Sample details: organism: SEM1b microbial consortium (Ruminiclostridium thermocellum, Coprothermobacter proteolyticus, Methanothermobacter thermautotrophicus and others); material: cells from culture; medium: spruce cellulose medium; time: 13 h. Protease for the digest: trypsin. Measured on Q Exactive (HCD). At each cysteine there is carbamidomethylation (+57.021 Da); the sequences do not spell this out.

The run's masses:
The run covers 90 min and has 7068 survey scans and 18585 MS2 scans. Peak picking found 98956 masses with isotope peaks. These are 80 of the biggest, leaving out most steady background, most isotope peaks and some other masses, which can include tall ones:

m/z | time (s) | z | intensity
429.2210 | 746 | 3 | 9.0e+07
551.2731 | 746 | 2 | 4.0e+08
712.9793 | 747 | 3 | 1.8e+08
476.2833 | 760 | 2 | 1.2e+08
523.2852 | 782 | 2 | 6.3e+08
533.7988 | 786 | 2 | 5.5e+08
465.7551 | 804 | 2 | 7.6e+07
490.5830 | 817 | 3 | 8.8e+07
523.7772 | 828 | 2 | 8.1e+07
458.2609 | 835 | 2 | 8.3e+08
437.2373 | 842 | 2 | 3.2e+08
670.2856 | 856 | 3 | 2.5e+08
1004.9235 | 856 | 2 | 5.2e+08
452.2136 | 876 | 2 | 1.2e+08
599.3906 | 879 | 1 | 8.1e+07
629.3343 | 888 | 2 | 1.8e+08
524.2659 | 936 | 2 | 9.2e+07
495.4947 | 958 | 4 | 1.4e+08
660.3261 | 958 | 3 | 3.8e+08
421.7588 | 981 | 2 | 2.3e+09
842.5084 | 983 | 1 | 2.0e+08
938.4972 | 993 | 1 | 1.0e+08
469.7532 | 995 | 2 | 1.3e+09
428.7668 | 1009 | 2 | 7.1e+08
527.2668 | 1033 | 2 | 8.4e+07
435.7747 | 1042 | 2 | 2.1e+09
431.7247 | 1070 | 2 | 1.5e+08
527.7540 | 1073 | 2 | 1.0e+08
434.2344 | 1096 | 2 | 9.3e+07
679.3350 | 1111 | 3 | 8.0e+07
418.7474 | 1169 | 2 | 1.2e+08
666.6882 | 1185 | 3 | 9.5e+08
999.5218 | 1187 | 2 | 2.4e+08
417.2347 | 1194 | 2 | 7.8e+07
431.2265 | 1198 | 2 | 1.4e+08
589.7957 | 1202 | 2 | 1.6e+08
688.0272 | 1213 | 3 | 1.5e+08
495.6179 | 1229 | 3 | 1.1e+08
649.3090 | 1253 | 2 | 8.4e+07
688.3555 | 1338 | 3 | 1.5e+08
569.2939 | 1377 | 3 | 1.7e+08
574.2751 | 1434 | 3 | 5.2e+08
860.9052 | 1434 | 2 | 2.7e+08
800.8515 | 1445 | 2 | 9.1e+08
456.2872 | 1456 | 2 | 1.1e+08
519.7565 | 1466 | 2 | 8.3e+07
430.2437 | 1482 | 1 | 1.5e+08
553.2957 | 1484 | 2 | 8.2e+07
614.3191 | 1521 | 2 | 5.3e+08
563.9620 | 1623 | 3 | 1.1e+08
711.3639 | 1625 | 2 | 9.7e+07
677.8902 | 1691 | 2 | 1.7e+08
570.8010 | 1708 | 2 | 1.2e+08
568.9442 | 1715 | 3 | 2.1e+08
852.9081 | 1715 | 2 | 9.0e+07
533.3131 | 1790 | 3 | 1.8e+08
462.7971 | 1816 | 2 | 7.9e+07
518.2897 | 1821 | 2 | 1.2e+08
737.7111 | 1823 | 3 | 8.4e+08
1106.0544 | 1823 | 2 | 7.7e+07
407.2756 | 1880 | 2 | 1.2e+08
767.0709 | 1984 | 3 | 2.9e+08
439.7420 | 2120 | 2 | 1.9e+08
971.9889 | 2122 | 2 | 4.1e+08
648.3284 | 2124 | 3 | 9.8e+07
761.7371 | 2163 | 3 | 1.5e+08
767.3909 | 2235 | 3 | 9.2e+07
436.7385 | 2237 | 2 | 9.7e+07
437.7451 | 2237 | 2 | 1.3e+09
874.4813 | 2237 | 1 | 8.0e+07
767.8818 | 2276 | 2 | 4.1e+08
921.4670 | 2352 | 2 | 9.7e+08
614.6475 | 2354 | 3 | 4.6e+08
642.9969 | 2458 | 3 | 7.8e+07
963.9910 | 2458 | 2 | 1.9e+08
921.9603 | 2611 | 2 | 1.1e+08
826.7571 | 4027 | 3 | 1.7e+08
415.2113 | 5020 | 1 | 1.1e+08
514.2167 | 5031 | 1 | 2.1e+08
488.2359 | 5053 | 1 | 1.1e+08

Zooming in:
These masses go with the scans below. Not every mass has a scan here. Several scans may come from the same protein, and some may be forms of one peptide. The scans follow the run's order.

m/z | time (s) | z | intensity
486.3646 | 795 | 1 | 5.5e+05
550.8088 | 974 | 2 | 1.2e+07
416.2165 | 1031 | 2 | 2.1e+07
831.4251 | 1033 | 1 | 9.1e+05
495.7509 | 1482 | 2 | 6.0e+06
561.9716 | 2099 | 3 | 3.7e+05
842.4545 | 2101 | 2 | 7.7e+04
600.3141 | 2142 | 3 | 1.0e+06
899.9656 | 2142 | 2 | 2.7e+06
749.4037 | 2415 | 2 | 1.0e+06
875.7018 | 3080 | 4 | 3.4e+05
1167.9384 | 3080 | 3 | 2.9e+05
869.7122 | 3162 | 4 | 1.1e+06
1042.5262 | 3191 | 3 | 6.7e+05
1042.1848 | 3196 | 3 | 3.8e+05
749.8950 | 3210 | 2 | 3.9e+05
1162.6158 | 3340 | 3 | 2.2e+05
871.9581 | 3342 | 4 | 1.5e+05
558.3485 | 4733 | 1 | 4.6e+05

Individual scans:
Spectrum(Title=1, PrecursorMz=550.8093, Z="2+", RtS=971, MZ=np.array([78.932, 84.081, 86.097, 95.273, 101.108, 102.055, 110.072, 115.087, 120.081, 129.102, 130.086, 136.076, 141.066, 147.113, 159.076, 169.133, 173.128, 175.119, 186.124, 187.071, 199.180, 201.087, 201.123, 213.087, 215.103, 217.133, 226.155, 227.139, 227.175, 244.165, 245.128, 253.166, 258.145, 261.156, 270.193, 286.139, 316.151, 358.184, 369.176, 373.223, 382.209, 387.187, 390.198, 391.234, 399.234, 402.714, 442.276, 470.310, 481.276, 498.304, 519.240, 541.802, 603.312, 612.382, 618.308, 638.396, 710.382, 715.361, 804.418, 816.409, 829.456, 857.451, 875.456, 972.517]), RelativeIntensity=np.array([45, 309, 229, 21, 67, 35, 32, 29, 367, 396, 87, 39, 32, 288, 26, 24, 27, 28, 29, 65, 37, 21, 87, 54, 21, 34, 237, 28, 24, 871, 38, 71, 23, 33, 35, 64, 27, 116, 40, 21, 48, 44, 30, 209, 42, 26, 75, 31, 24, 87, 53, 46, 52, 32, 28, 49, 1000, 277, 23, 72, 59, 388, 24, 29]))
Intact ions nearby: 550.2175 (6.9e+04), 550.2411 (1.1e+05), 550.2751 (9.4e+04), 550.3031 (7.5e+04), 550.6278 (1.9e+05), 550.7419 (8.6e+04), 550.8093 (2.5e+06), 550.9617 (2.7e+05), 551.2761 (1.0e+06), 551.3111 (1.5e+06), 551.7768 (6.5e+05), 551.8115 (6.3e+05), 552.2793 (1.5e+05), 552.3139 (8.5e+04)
Peptide matches:
* LREVPDFPK - very strong
Fragment assignments: 147.113: y(1), 244.165: y(2), 391.234: y(3), 603.312: y(5), 270.193: b(2), 399.234: b(3), 498.304: b(4), 710.382: b(6), 857.451: b(7), 129.102: y(1)-H2O, 130.086: y(1)-NH3, 226.155: y(2)-H2O, 227.139: y(2)-NH3, 373.223: y(3)-H2O, 253.166: b(2)-NH3, 382.209: b(3)-NH3, 481.276: b(4)-NH3, 470.310: a(4), 829.456: a(7), 541.802: p-H2O(2+), 213.087: int(PD), 217.133: int(FP-CO), 245.128: int(FP), 84.081: imm K-NH3, 86.097: imm L/I, 101.108: imm K, 102.055: imm E, 120.081: imm F

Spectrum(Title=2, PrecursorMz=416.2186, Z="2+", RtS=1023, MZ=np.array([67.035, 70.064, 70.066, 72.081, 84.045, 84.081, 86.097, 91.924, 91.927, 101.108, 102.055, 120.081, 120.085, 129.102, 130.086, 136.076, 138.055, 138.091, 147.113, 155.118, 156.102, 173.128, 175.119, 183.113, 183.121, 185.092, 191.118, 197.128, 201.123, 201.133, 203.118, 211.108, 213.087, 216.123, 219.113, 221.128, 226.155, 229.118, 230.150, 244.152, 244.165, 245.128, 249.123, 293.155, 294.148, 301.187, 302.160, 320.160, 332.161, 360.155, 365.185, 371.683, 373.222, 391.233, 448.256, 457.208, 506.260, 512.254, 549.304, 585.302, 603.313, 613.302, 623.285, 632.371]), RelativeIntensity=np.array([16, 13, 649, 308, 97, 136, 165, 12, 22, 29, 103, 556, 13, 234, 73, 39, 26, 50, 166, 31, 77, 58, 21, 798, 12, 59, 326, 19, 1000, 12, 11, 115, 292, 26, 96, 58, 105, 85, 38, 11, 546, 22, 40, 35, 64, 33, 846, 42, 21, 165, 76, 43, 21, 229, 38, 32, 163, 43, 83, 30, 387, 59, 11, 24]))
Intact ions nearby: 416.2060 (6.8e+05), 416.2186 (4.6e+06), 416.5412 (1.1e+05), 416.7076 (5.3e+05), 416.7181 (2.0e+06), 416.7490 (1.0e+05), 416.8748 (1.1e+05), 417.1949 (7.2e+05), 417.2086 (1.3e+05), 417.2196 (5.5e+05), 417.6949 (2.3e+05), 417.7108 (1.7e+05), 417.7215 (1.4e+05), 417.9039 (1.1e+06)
Relative to scan 1, the neutral mass is about 269.18 Da lighter. Recurring here: that scan's y(1), y(2), y(3) and y(5). Shifted by that mass: scan 1's b(4) to 229.118 (b(2) here).
Peptide matches:
* EVPDFPK - very strong
Fragment assignments: 147.113: y(1), 244.165: y(2), 391.233: y(3), 506.260: y(4), 603.313: y(5), 302.160: y(5)(2+), 229.118: b(2), 129.102: y(1)-H2O, 130.086: y(1)-NH3, 226.155: y(2)-H2O, 373.222: y(3)-H2O, 585.302: y(5)-H2O, 293.155: y(5)-H2O(2+), 211.108: b(2)-H2O, 102.055: a(1), 201.123: a(2), 185.092: int(PD-CO), 197.128: int(VP), 213.087: int(PD), 245.128: int(FP), 360.155: int(PDF), 457.208: int(PDFP), 70.066: imm P, 72.081: imm V, 84.045: imm E-H2O, 84.081: imm K-NH3, 101.108: imm K, 120.081: imm F

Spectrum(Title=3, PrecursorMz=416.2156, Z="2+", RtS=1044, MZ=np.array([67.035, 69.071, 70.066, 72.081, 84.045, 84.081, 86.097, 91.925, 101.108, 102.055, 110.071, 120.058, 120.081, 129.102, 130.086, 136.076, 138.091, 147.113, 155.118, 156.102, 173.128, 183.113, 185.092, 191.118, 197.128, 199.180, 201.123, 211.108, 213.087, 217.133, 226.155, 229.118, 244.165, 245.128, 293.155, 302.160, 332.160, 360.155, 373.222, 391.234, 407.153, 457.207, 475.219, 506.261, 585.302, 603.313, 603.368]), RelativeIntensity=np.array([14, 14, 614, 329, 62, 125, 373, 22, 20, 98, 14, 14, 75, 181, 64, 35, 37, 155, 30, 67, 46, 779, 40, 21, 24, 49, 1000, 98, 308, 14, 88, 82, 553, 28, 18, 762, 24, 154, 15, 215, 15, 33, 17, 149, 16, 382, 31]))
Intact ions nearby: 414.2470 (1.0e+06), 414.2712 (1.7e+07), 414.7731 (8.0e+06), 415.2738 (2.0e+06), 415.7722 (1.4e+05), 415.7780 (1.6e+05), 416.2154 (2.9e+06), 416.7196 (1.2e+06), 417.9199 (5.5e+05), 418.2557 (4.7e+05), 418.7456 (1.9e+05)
Same precursor as scan 2 and at about the same time. The peaks in common include scan 2's b(2), y(1), y(2), y(3), y(4), y(5) and y(5)(2+).
Peptide matches:
* EVPDFPK - very strong
Fragment assignments: 147.113: y(1), 244.165: y(2), 391.234: y(3), 506.261: y(4), 603.313: y(5), 302.160: y(5)(2+), 229.118: b(2), 129.102: y(1)-H2O, 130.086: y(1)-NH3, 226.155: y(2)-H2O, 373.222: y(3)-H2O, 585.302: y(5)-H2O, 293.155: y(5)-H2O(2+), 211.108: b(2)-H2O, 102.055: a(1), 201.123: a(2), 185.092: int(PD-CO), 197.128: int(VP), 213.087: int(PD), 217.133: int(FP-CO), 245.128: int(FP), 360.155: int(PDF), 457.207: int(PDFP), 70.066: imm P, 72.081: imm V, 84.045: imm E-H2O, 84.081: imm K-NH3, 101.108: imm K, 120.081: imm F

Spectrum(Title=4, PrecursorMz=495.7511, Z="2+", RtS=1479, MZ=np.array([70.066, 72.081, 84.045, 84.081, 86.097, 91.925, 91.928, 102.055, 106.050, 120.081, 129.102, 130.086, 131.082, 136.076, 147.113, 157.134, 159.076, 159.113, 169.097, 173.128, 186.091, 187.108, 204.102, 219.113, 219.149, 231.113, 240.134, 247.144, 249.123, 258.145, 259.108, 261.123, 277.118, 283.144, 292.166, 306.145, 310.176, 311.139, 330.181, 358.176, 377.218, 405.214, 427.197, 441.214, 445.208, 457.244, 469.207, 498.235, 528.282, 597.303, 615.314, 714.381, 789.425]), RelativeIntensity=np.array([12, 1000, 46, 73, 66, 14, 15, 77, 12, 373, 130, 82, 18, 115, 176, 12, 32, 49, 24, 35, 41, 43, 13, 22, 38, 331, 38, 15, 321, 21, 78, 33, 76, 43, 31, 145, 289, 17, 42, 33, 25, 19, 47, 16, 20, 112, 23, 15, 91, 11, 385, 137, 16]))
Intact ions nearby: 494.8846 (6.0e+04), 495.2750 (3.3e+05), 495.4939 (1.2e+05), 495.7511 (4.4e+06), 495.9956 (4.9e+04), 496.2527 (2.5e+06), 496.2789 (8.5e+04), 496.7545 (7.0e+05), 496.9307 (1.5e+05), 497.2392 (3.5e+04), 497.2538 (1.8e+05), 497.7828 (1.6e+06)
Peptide matches:
* EFVSAFYK - very strong
Fragment assignments: 147.113: y(1), 310.176: y(2), 457.244: y(3), 528.282: y(4), 615.314: y(5), 714.381: y(6), 277.118: b(2), 129.102: y(1)-H2O, 130.086: y(1)-NH3, 292.166: y(2)-H2O, 597.303: y(5)-H2O, 259.108: b(2)-H2O, 358.176: b(3)-H2O, 445.208: b(4)-H2O, 102.055: a(1), 249.123: a(2), 131.082: int(SA-CO), 159.076: int(SA), 159.113: int(VS-CO), 169.097: int(VS-H2O), 187.108: int(VS), 219.113: int(AF), 219.149: int(FV-CO), 240.134: int(VSA-H2O), 247.144: int(FV), 258.145: int(VSA), 283.144: int(FY-CO), 306.145: int(SAF), 311.139: int(FY), 405.214: int(FVSA), 469.207: int(SAFY), 72.081: imm V, 84.045: imm E-H2O, 84.081: imm K-NH3, 120.081: imm F, 136.076: imm Y

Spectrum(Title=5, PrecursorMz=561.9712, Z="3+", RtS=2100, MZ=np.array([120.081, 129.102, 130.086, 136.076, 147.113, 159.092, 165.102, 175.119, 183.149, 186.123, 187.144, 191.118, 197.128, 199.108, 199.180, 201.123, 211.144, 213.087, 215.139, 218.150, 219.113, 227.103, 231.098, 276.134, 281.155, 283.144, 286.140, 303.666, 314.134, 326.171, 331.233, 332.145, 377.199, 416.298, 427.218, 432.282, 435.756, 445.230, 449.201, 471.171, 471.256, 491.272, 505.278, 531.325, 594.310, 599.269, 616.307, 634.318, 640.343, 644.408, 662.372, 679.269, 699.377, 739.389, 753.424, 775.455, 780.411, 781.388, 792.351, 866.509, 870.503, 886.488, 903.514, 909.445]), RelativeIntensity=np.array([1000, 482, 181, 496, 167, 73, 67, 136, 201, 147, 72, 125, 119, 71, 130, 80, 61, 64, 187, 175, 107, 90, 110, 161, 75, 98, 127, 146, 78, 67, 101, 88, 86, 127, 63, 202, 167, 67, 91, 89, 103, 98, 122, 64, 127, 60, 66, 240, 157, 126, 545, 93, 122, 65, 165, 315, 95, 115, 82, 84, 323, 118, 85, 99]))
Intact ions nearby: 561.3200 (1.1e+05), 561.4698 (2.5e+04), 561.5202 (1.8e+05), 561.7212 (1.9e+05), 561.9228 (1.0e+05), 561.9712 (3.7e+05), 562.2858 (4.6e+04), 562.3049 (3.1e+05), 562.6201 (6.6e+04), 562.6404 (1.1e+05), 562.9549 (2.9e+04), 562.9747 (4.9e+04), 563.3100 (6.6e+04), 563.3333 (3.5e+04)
Peptide matches:
* GKN[+0.9840]GLYFQITETLAK - strong
Fragment assignments: 147.113: y(1), 218.150: y(2), 331.233: y(3), 432.282: y(4), 662.372: y(6), 775.455: y(7), 903.514: y(8), 186.123: b(2), 471.256: b(5), 634.318: b(6), 781.388: b(7), 909.445: b(8), 129.102: y(1)-H2O, 130.086: y(1)-NH3, 201.123: y(2)-NH3, 886.488: y(8)-NH3, 616.307: b(6)-H2O, 187.144: int(IT-CO), 197.128: int(IT-H2O), 213.087: int(TE-H2O), 215.139: int(IT), 231.098: int(TE), 276.134: int(FQ), 286.140: int(N[+0.9840]GL), 314.134: int(TET-H2O), 332.145: int(TET), 445.230: int(ITET), 449.201: int(N[+0.9840]GLY), 120.081: imm F, 136.076: imm Y

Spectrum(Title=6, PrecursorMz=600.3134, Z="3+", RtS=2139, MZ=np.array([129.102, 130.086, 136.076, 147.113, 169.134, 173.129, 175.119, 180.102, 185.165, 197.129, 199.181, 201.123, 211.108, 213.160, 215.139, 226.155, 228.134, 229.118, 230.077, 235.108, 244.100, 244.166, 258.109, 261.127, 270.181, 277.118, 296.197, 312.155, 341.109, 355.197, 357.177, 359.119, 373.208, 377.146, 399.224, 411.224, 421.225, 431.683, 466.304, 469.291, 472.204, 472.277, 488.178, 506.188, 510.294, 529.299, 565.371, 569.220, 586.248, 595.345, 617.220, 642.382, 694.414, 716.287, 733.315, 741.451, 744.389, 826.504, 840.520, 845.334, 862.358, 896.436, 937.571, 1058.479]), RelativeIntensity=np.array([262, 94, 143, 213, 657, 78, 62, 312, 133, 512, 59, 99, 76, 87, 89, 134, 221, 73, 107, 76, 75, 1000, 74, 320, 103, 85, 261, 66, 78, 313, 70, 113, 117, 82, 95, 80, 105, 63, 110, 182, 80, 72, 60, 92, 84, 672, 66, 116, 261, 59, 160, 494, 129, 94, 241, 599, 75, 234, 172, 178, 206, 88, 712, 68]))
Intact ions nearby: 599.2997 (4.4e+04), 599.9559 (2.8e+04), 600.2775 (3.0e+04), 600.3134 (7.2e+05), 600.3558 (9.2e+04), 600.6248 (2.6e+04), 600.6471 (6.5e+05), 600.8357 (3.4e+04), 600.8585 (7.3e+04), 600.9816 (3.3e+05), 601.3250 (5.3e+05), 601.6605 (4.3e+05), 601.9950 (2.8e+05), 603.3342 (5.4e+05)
Peptide matches:
* VQEDNFEPVVLGVEPK - very strong
Fragment assignments: 147.113: y(1), 244.166: y(2), 373.208: y(3), 472.277: y(4), 529.299: y(5), 642.382: y(6), 741.451: y(7), 840.520: y(8), 937.571: y(9), 469.291: y(9)(2+), 228.134: b(2), 357.177: b(3), 472.204: b(4), 586.248: b(5), 733.315: b(6), 862.358: b(7), 1058.479: b(9), 129.102: y(1)-H2O, 130.086: y(1)-NH3, 226.155: y(2)-H2O, 355.197: y(3)-H2O, 211.108: b(2)-NH3, 569.220: b(5)-NH3, 716.287: b(6)-NH3, 845.334: b(7)-NH3, 169.134: int(PV-CO), 185.165: int(VL-CO), 197.129: int(PV), 201.123: int(VE-CO), 213.160: int(VL), 229.118: int(VE), 230.077: int(DN), 258.109: int(QE), 270.181: int(VLG), 277.118: int(FE), 296.197: int(PVV), 341.109: int(EDN-H2O), 359.119: int(EDN), 377.146: int(DNF), 399.224: int(LGVE), 466.304: int(PVVLG), 506.188: int(EDNF), 565.371: int(PVVLGV)

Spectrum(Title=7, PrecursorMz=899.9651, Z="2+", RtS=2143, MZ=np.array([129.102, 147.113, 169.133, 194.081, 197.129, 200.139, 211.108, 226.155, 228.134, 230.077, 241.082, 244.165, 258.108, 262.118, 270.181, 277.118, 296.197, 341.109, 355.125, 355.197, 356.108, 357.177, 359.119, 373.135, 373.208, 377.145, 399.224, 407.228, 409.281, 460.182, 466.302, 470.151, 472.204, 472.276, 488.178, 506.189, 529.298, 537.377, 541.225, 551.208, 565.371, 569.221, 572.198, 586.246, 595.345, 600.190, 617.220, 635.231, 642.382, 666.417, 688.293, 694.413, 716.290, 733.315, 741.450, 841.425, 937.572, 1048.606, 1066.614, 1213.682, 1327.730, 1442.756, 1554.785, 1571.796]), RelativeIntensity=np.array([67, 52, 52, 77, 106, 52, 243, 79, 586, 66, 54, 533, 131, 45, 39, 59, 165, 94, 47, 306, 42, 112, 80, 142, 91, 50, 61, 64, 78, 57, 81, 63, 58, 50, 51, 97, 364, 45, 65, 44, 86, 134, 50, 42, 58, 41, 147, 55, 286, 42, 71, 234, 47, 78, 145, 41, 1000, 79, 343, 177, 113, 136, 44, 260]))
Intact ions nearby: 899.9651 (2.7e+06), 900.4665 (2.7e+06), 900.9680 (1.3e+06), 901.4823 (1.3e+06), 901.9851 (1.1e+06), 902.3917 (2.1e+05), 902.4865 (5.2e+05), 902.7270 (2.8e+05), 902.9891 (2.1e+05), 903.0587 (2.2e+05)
The same neutral mass as scan 6, at another charge and at about the same time. Shared peaks include scan 6's y(1), y(2), y(3), y(4), y(5), y(6), y(7) and y(9).
Peptide matches:
* VQEDNFEPVVLGVEPK - very strong
Fragment assignments: 147.113: y(1), 244.165: y(2), 373.208: y(3), 472.276: y(4), 529.298: y(5), 642.382: y(6), 741.450: y(7), 937.572: y(9), 1066.614: y(10), 1213.682: y(11), 1327.730: y(12), 1442.756: y(13), 1571.796: y(14), 228.134: b(2), 357.177: b(3), 472.204: b(4), 586.246: b(5), 733.315: b(6), 129.102: y(1)-H2O, 226.155: y(2)-H2O, 355.197: y(3)-H2O, 1048.606: y(10)-H2O, 841.425: y(15)-H2O(2+), 211.108: b(2)-NH3, 569.221: b(5)-NH3, 716.290: b(6)-NH3, 200.139: a(2), 169.133: int(PV-CO), 197.129: int(PV), 230.077: int(DN), 258.108: int(QE), 262.118: int(NF), 270.181: int(VLG), 277.118: int(FE), 296.197: int(PVV), 341.109: int(EDN-H2O), 355.125: int(QED-H2O), 359.119: int(EDN), 373.135: int(QED), 377.145: int(DNF), 399.224: int(LGVE), 409.281: int(PVVL), 466.302: int(PVVLG), 506.189: int(EDNF), 565.371: int(PVVLGV)

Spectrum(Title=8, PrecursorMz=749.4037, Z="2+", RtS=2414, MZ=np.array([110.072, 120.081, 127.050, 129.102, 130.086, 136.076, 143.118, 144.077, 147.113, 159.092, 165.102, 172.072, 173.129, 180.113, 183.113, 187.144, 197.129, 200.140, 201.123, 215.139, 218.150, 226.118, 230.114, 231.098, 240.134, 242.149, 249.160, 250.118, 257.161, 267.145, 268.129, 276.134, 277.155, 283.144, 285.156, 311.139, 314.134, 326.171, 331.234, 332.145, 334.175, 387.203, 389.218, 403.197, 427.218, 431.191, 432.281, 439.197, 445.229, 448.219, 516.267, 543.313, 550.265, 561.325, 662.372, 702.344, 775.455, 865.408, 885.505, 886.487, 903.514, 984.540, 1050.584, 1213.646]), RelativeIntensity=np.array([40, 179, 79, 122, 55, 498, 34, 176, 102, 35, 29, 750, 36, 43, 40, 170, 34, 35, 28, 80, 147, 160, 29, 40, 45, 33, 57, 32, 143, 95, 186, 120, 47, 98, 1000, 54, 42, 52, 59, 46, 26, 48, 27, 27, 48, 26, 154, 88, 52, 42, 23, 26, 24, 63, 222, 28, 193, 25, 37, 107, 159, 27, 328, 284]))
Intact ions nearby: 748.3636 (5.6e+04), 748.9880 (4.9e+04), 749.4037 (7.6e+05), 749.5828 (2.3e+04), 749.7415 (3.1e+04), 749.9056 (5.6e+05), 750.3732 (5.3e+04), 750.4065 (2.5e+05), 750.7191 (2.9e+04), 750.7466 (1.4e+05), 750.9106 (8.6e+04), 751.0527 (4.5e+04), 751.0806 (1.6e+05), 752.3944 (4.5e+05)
Relative to scan 5, this peptide measures about 186.10 Da lighter. Shared peaks include scan 5's y(1), y(2), y(3), y(4), y(6), y(7) and y(8). Moved by the same mass: that scan's b(5) to 285.156 (b(3) here), b(6) to 448.219 (b(4) here).
Peptide matches:
* NGLYFQITETLAK - very strong
Fragment assignments: 147.113: y(1), 218.150: y(2), 331.234: y(3), 432.281: y(4), 561.325: y(5), 662.372: y(6), 775.455: y(7), 903.514: y(8), 1050.584: y(9), 1213.646: y(10), 172.072: b(2), 285.156: b(3), 448.219: b(4), 129.102: y(1)-H2O, 130.086: y(1)-NH3, 200.140: y(2)-H2O, 201.123: y(2)-NH3, 543.313: y(5)-H2O, 885.505: y(8)-H2O, 886.487: y(8)-NH3, 267.145: b(3)-H2O, 268.129: b(3)-NH3, 431.191: b(4)-NH3, 144.077: a(2), 257.161: a(3), 187.144: int(IT-CO), 197.129: int(IT-H2O), 215.139: int(IT), 231.098: int(TE), 242.149: int(QI), 249.160: int(LY-CO), 276.134: int(FQ), 277.155: int(LY), 283.144: int(YF-CO), 311.139: int(YF), 314.134: int(TET-H2O), 332.145: int(TET), 334.175: int(GLY), 389.218: int(FQI), 439.197: int(YFQ), 445.229: int(ITET), 120.081: imm F, 136.076: imm Y

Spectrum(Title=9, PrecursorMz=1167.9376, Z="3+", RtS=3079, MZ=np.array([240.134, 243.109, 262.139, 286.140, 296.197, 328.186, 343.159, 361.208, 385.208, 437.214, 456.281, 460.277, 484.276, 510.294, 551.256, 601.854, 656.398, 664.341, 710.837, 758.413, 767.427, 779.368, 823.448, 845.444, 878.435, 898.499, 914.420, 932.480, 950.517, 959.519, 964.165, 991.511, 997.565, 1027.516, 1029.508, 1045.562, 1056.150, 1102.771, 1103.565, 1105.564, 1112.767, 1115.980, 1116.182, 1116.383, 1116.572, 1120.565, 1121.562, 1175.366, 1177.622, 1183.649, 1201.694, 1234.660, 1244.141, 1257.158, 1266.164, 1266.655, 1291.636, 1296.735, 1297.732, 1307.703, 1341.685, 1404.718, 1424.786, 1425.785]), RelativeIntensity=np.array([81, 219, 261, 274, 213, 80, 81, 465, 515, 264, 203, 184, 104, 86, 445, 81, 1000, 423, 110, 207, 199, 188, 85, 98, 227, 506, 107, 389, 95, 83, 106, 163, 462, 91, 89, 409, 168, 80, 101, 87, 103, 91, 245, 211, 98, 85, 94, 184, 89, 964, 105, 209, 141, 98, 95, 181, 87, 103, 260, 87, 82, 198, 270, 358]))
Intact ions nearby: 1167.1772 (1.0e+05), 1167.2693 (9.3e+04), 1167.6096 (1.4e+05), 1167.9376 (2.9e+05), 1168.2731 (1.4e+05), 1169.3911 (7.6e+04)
Peptide matches:
* VVEGVTM[+15.9949]TSVSAIKDDLENAGAIWVNQPVVVDK with an M+2 precursor - weak
* VVEGVTM[+15.9949]TSVSAIKDDLEN[+0.9840]AGAIWVNQPVVVDK with an M+1 precursor - very weak
The extra dalton could be deamidation or an isotope peak.
Fragment assignments, taking the likeliest candidate: 262.139: y(2), 361.208: y(3), 460.277: y(4), 656.398: y(6), 898.499: y(8), 997.565: y(9), 1183.649: y(10), 1296.735: y(11), 1424.786: y(13), 1105.564: y(20)(2+), 328.186: b(3), 385.208: b(4), 484.276: b(5), 767.427: y(7)-NH3, 1029.508: b(20)-H2O(2+), 456.281: a(5), 243.109: int(NAG), 286.140: int(VEG), 296.197: int(PVV), 510.294: int(PVVVD), 1297.732: y(11)+i, 1425.785: y(13)+i

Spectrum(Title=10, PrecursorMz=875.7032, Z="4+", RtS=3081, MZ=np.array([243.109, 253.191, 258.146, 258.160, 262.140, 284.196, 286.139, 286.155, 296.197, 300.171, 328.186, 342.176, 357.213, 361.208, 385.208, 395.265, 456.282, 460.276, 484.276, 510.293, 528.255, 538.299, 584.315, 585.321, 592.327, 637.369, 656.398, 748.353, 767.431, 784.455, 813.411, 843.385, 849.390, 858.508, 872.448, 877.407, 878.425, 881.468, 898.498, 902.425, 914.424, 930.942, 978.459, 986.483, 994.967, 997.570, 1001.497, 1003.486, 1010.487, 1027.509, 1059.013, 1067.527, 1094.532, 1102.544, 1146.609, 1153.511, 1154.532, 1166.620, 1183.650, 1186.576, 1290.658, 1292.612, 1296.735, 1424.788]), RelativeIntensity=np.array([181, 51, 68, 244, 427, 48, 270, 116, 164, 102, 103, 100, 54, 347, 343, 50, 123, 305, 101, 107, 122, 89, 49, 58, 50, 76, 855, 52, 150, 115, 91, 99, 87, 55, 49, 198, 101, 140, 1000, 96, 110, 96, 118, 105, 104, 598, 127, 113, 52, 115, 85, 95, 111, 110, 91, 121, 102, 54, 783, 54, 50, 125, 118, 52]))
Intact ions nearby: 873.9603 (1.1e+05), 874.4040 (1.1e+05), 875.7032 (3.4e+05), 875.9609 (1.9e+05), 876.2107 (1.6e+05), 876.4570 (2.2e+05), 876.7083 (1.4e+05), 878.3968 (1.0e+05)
Peptide matches:
* VVEGVTM[+15.9949]TSVSAIKDDLENAGAIWVNQPVVVDK - very strong
Fragment assignments: 262.140: y(2), 361.208: y(3), 460.276: y(4), 656.398: y(6), 784.455: y(7), 898.498: y(8), 997.570: y(9), 1183.650: y(10), 592.327: y(10)(2+), 1296.735: y(11), 1424.788: y(13), 328.186: b(3), 385.208: b(4), 484.276: b(5), 585.321: b(6), 1290.658: b(13), 1102.544: b(22)(2+), 767.431: y(7)-NH3, 1166.620: y(10)-NH3, 902.425: b(9)-H2O, 1001.497: b(10)-H2O, 872.448: b(17)-H2O(2+), 357.213: a(4), 456.282: a(5), 243.109: int(NQ), 258.146: int(GVT), 258.160: int(WV-CO), 286.139: int(VEG), 286.155: int(WV), 296.197: int(PVV), 300.171: int(IW), 342.176: int(VNQ), 395.265: int(PVVV), 510.293: int(PVVVD), 528.255: int(WVNQ)

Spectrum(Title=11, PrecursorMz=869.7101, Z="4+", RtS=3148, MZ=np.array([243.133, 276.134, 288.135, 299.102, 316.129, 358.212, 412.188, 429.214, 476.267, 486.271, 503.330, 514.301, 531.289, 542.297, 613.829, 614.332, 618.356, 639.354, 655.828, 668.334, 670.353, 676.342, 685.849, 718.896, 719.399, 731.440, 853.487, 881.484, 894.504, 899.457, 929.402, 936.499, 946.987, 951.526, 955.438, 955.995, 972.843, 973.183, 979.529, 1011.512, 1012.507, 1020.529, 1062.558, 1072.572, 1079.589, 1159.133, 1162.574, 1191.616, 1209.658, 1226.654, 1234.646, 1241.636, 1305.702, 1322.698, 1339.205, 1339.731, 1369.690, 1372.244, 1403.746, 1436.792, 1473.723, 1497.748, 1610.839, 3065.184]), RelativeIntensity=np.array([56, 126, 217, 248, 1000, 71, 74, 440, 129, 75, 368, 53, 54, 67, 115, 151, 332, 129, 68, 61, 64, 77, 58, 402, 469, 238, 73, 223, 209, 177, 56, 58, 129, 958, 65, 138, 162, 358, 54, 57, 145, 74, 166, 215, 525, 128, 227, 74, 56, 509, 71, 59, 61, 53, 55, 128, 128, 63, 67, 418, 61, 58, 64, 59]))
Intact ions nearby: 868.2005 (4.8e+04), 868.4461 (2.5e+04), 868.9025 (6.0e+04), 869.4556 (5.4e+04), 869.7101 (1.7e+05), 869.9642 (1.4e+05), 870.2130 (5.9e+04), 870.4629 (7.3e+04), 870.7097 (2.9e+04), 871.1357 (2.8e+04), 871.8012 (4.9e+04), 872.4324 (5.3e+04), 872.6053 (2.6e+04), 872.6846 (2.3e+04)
Peptide matches:
* WELLQQ[+0.9840]M[+15.9949]NVGTRPINLEPIFQGYIDSLKR - strong
* WELLQ[+0.9840]QM[+15.9949]NVGTRPINLEPIFQGYIDSLKR - very weak
These differ only in where the modification sits.
Fragment assignments, taking the likeliest candidate: 503.330: y(4), 618.356: y(5), 731.440: y(6), 894.504: y(7), 951.526: y(8), 476.267: y(8)(2+), 1079.589: y(9), 1226.654: y(10), 613.829: y(10)(2+), 1339.731: y(11), 1436.792: y(12), 718.896: y(12)(2+), 1159.133: y(20)(2+), 1339.205: y(23)(2+), 1403.746: y(24)(2+), 316.129: b(2), 429.214: b(3), 542.297: b(4), 670.353: b(5), 1473.723: b(12), 899.457: b(15)(2+), 955.995: b(16)(2+), 1062.558: y(9)-NH3, 531.289: y(9)-H2O(2+), 1322.698: y(11)-NH3, 929.402: b(7)-NH3, 946.987: b(16)-H2O(2+), 1011.512: b(17)-H2O(2+), 288.135: a(2), 514.301: a(4), 243.133: int(EL), 276.134: int(FQ), 358.212: int(PIF), 486.271: int(PIFQ), 614.332: y(10)(2+)+i, 719.399: y(12)(2+)+i

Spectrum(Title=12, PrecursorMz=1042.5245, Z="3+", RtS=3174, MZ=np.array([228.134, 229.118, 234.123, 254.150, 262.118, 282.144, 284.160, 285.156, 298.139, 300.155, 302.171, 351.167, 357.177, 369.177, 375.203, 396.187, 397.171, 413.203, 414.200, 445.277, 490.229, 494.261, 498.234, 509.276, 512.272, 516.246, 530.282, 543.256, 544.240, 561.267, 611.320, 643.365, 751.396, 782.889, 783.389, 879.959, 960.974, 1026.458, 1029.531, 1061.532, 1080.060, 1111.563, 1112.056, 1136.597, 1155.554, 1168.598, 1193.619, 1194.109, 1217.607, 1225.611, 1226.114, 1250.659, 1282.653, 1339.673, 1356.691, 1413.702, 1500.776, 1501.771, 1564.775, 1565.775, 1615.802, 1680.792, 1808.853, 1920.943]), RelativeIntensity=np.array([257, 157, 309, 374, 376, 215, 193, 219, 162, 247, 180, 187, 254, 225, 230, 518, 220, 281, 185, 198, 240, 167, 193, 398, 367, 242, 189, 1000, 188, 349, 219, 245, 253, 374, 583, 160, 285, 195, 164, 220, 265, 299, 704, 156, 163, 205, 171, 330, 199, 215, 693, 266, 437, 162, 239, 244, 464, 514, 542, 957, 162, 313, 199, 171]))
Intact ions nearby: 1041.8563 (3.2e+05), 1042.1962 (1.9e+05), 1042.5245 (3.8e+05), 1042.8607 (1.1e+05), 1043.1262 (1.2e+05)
Peptide matches:
* EGINFIDITTVLQ[+0.9840]DPEALKECIDSM[+15.9949]KK with an M+1 precursor - strong
* EGINFIDITTVLQDPEALKECIDSM[+15.9949]KK with an M+2 precursor - very weak
The extra dalton could be deamidation or an isotope peak.
Fragment assignments, taking the likeliest candidate: 509.276: y(4), 1026.458: y(8), 1564.775: y(13), 782.889: y(13)(2+), 1808.853: y(15), 1061.532: y(18)(2+), 1112.056: y(19)(2+), 1168.598: y(20)(2+), 1226.114: y(21)(2+), 1282.653: y(22)(2+), 300.155: b(3), 414.200: b(4), 561.267: b(5), 445.277: y(4)-CH4SO, 1500.776: y(13)-CH4SO, 1615.802: y(14)-CH4SO, 1029.531: y(18)-CH4SO(2+), 1080.060: y(19)-CH4SO(2+), 1136.597: y(20)-CH4SO(2+), 1194.109: y(21)-CH4SO(2+), 1217.607: y(21)-NH3(2+), 1250.659: y(22)-CH4SO(2+), 282.144: b(3)-H2O, 396.187: b(4)-H2O, 397.171: b(4)-NH3, 543.256: b(5)-H2O, 544.240: b(5)-NH3, 284.160: int(TTV-H2O), 285.156: int(GIN), 298.139: int(PEA), 302.171: int(TTV), 375.203: int(INF), 490.229: int(NFID), 783.389: y(13)(2+)+i, 1501.771: y(13)-CH4SO+i, 1565.775: y(13)+i

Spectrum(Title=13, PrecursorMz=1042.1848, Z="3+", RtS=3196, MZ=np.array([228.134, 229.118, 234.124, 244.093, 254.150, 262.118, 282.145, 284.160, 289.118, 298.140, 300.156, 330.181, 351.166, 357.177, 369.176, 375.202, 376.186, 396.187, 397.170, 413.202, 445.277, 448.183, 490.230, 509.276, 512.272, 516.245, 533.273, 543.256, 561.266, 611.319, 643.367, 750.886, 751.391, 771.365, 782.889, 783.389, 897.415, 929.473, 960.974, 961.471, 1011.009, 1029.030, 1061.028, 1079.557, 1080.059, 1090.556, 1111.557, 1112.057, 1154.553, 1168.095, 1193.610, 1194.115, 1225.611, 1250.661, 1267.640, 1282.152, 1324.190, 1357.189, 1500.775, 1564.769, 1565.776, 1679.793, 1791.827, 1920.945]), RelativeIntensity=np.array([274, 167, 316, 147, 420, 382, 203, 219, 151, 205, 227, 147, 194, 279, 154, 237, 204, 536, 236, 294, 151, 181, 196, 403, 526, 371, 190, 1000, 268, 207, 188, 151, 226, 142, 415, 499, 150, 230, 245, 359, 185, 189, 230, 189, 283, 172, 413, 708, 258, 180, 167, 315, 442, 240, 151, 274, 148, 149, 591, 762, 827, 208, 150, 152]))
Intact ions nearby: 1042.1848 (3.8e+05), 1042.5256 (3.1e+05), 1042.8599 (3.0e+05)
Peptide matches:
* EGINFIDITTVLQDPEALKECIDSM[+15.9949]KK with an M+1 precursor - strong
Fragment assignments: 509.276: y(4), 897.415: y(7), 1154.553: y(9), 1267.640: y(10), 1564.769: y(13), 782.889: y(13)(2+), 1679.793: y(14), 1920.945: y(16), 960.974: y(16)(2+), 1061.028: y(18)(2+), 1111.557: y(19)(2+), 1168.095: y(20)(2+), 1225.611: y(21)(2+), 1282.152: y(22)(2+), 300.156: b(3), 561.266: b(5), 445.277: y(4)-CH4SO, 1090.556: y(9)-CH4SO, 1500.775: y(13)-CH4SO, 750.886: y(13)-CH4SO(2+), 1029.030: y(18)-CH4SO(2+), 1079.557: y(19)-CH4SO(2+), 1193.610: y(21)-CH4SO(2+), 282.145: b(3)-H2O, 396.187: b(4)-H2O, 397.170: b(4)-NH3, 543.256: b(5)-H2O, 771.365: b(7)-H2O, 533.273: a(5), 298.140: int(PEA), 357.177: int(LQD), 375.202: int(INF), 376.186: int(FID), 490.230: int(NFID), 751.391: y(13)-CH4SO(2+)+i, 783.389: y(13)(2+)+i, 961.471: y(16)(2+)+i, 1080.059: y(19)-CH4SO(2+)+i, 1112.057: y(19)(2+)+i, 1194.115: y(21)-CH4SO(2+)+i, 1565.776: y(13)+i

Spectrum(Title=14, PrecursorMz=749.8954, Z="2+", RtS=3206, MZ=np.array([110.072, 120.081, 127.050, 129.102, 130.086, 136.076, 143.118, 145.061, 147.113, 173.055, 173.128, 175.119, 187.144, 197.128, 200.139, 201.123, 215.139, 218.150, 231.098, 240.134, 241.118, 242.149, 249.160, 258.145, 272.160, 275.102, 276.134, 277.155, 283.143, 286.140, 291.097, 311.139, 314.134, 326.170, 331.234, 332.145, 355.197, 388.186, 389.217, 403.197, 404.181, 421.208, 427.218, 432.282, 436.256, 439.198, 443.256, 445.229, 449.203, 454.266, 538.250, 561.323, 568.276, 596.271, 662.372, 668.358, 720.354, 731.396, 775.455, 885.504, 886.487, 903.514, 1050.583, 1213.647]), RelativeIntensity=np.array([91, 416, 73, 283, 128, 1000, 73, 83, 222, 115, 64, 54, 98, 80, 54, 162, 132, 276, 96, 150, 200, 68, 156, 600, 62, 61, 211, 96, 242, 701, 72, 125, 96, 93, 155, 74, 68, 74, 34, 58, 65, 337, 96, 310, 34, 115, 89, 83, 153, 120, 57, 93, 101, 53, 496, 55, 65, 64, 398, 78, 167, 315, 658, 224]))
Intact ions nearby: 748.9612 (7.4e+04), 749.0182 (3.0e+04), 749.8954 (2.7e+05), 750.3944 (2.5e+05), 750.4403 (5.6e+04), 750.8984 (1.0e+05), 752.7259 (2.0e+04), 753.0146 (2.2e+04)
Against scan 8, this peptide measures about 0.98 Da heavier. Recurring here: that scan's y(3), y(4), y(5), y(6), y(7), y(8), y(9) and y(10). Shifted by that mass: that scan's b(2) to 173.055, b(3) to 286.140, b(4) to 449.203.
Peptide matches:
* N[+0.9840]GLYFQITETLAK - very strong
Fragment assignments: 147.113: y(1), 218.150: y(2), 331.234: y(3), 432.282: y(4), 561.323: y(5), 662.372: y(6), 775.455: y(7), 903.514: y(8), 1050.583: y(9), 1213.647: y(10), 173.055: b(2), 286.140: b(3), 449.203: b(4), 596.271: b(5), 129.102: y(1)-H2O, 130.086: y(1)-NH3, 200.139: y(2)-H2O, 201.123: y(2)-NH3, 885.504: y(8)-H2O, 886.487: y(8)-NH3, 443.256: y(8)-H2O(2+), 145.061: a(2), 258.145: a(3), 421.208: a(4), 568.276: a(5), 187.144: int(IT-CO), 197.128: int(IT-H2O), 215.139: int(IT), 231.098: int(TE), 242.149: int(QI), 249.160: int(LY-CO), 276.134: int(FQ), 277.155: int(LY), 283.143: int(YF-CO), 311.139: int(YF), 314.134: int(TET-H2O), 332.145: int(TET), 389.217: int(FQI), 439.198: int(YFQ), 445.229: int(ITET), 120.081: imm F, 136.076: imm Y

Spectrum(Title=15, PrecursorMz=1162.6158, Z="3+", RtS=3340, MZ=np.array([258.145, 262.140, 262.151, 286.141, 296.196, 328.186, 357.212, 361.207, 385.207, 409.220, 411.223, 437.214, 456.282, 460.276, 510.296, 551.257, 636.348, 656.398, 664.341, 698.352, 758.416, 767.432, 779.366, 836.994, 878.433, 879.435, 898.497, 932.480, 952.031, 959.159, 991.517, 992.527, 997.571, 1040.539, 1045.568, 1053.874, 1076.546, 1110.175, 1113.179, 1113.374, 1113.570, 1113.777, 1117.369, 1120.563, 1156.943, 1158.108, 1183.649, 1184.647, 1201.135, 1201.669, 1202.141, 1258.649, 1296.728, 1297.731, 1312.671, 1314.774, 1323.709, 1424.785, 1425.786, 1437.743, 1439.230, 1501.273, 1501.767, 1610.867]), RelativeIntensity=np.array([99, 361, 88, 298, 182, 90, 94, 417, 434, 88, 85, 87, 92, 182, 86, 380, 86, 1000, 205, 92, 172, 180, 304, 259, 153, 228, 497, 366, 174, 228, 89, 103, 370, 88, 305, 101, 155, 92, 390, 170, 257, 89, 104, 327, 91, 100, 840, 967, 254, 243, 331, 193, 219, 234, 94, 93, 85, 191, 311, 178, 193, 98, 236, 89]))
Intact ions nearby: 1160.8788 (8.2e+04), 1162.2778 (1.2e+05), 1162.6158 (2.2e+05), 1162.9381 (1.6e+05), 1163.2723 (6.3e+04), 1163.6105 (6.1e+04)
Peptide matches:
* VVEGVTMTSVSAIKDDLENAGAIWVNQPVVVDK with an M+2 precursor - weak
* VVEGVTMTSVSAIKDDLEN[+0.9840]AGAIWVNQPVVVDK with an M+1 precursor - very weak
The extra dalton could be deamidation or an isotope peak.
Fragment assignments, taking the likeliest candidate: 262.140: y(2), 361.207: y(3), 460.276: y(4), 656.398: y(6), 898.497: y(8), 997.571: y(9), 1183.649: y(10), 1296.728: y(11), 1424.785: y(13), 328.186: b(3), 385.207: b(4), 767.432: y(7)-NH3, 698.352: b(7)-H2O, 357.212: a(4), 258.145: int(GVT), 286.141: int(VEG), 296.196: int(PVV), 1184.647: y(10)+i, 1297.731: y(11)+i, 1425.786: y(13)+i

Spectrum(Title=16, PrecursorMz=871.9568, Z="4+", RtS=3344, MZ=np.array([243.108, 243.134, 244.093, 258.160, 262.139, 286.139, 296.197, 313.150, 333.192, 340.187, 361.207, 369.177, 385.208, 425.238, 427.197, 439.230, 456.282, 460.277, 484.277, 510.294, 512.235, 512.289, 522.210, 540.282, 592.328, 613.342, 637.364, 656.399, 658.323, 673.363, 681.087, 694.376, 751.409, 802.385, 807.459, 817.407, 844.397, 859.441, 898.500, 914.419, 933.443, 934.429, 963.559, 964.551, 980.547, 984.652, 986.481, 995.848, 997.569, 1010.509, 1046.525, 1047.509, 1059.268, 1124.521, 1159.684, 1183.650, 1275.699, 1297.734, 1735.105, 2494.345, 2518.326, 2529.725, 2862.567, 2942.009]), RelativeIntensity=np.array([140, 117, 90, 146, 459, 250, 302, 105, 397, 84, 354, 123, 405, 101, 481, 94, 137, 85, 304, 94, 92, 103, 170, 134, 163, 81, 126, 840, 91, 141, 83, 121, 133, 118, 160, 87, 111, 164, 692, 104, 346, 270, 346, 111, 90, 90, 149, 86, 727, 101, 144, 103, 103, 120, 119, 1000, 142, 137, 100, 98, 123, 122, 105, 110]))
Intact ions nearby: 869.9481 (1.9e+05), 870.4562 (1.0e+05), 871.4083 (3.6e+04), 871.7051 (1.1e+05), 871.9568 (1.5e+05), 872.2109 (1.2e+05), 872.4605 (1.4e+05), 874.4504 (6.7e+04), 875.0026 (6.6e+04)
Peptide matches:
* VVEGVTMTSVSAIKDDLENAGAIWVNQPVVVDK with an M+1 precursor - moderate
* VVEGVTMTSVSAIKDDLEN[+0.9840]AGAIWVNQPVVVDK - very weak
The extra dalton could be deamidation or an isotope peak.
Fragment assignments, taking the likeliest candidate: 262.139: y(2), 361.207: y(3), 460.277: y(4), 656.399: y(6), 898.500: y(8), 997.569: y(9), 1183.650: y(10), 592.328: y(10)(2+), 385.208: b(4), 484.277: b(5), 817.407: b(8), 980.547: y(9)-NH3, 986.481: b(19)-NH3(2+), 456.282: a(5), 243.108: int(NQ), 243.134: int(LE), 244.093: int(EN), 286.139: int(VEG), 296.197: int(PVV), 439.230: int(VNQP), 510.294: int(PVVVD)

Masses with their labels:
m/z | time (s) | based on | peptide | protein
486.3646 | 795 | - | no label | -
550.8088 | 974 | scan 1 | LREVPDFPK | apt
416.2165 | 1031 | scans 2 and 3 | EVPDFPK | apt
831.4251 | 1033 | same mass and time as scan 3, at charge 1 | EVPDFPK | apt
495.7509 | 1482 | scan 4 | EFVSAFYK | Intracellular protease 1 (Intracellular protease I) (B5Y9N6)
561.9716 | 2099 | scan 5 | GKN[+0.9840]GLYFQITETLAK | Intracellular protease 1 (Intracellular protease I) (B5Y9N6)
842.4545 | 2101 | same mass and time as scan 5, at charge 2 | GKN[+0.9840]GLYFQITETLAK | Intracellular protease 1 (Intracellular protease I) (B5Y9N6)
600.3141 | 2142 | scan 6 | VQEDNFEPVVLGVEPK | Intracellular protease 1 (Intracellular protease I) (B5Y9N6)
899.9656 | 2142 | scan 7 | VQEDNFEPVVLGVEPK | Intracellular protease 1 (Intracellular protease I) (B5Y9N6)
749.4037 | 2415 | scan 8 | NGLYFQITETLAK | Intracellular protease 1 (Intracellular protease I) (B5Y9N6)
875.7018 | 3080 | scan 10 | VVEGVTM[+15.9949]TSVSAIKDDLENAGAIWVNQPVVVDK | Intracellular protease 1 (Intracellular protease I) (B5Y9N6)
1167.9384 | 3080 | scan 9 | VVEGVTM[+15.9949]TSVSAIKDDLENAGAIWVNQPVVVDK with an M+2 precursor (uncertain) | Intracellular protease 1 (Intracellular protease I) (B5Y9N6)
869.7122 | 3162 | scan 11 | WELLQQ[+0.9840]M[+15.9949]NVGTRPINLEPIFQGYIDSLKR (site uncertain) | KRT2 of Homo sapiens (or a close relative), a contaminant
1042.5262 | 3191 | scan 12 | EGINFIDITTVLQ[+0.9840]DPEALKECIDSM[+15.9949]KK with an M+1 precursor | apt
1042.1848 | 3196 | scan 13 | EGINFIDITTVLQDPEALKECIDSM[+15.9949]KK with an M+1 precursor | apt
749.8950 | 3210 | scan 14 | N[+0.9840]GLYFQITETLAK | Intracellular protease 1 (Intracellular protease I) (B5Y9N6)
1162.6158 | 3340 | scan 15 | VVEGVTMTSVSAIKDDLENAGAIWVNQPVVVDK with an M+2 precursor (uncertain) | Intracellular protease 1 (Intracellular protease I) (B5Y9N6)
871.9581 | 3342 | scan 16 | VVEGVTMTSVSAIKDDLENAGAIWVNQPVVVDK with an M+1 precursor (uncertain) | Intracellular protease 1 (Intracellular protease I) (B5Y9N6)
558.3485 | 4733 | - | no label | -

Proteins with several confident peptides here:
- Scans 1, 2, 3, 12 and 13: 3 peptides of Adenine phosphoribosyltransferase (apt, A3DF48, Acetivibrio thermocellus). These scans cover residues 7-42 of its 171 residues.
- Scans 4, 5, 6, 7, 8, 9, 10, 14, 15 and 16: 5 peptides of Intracellular protease 1 (Intracellular protease I) (COPRO5265_1175, B5Y9N6, Coprothermobacter proteolyticus). These scans cover residues 25-40, 44-58, 86-93 and 113-145 of its 169 residues.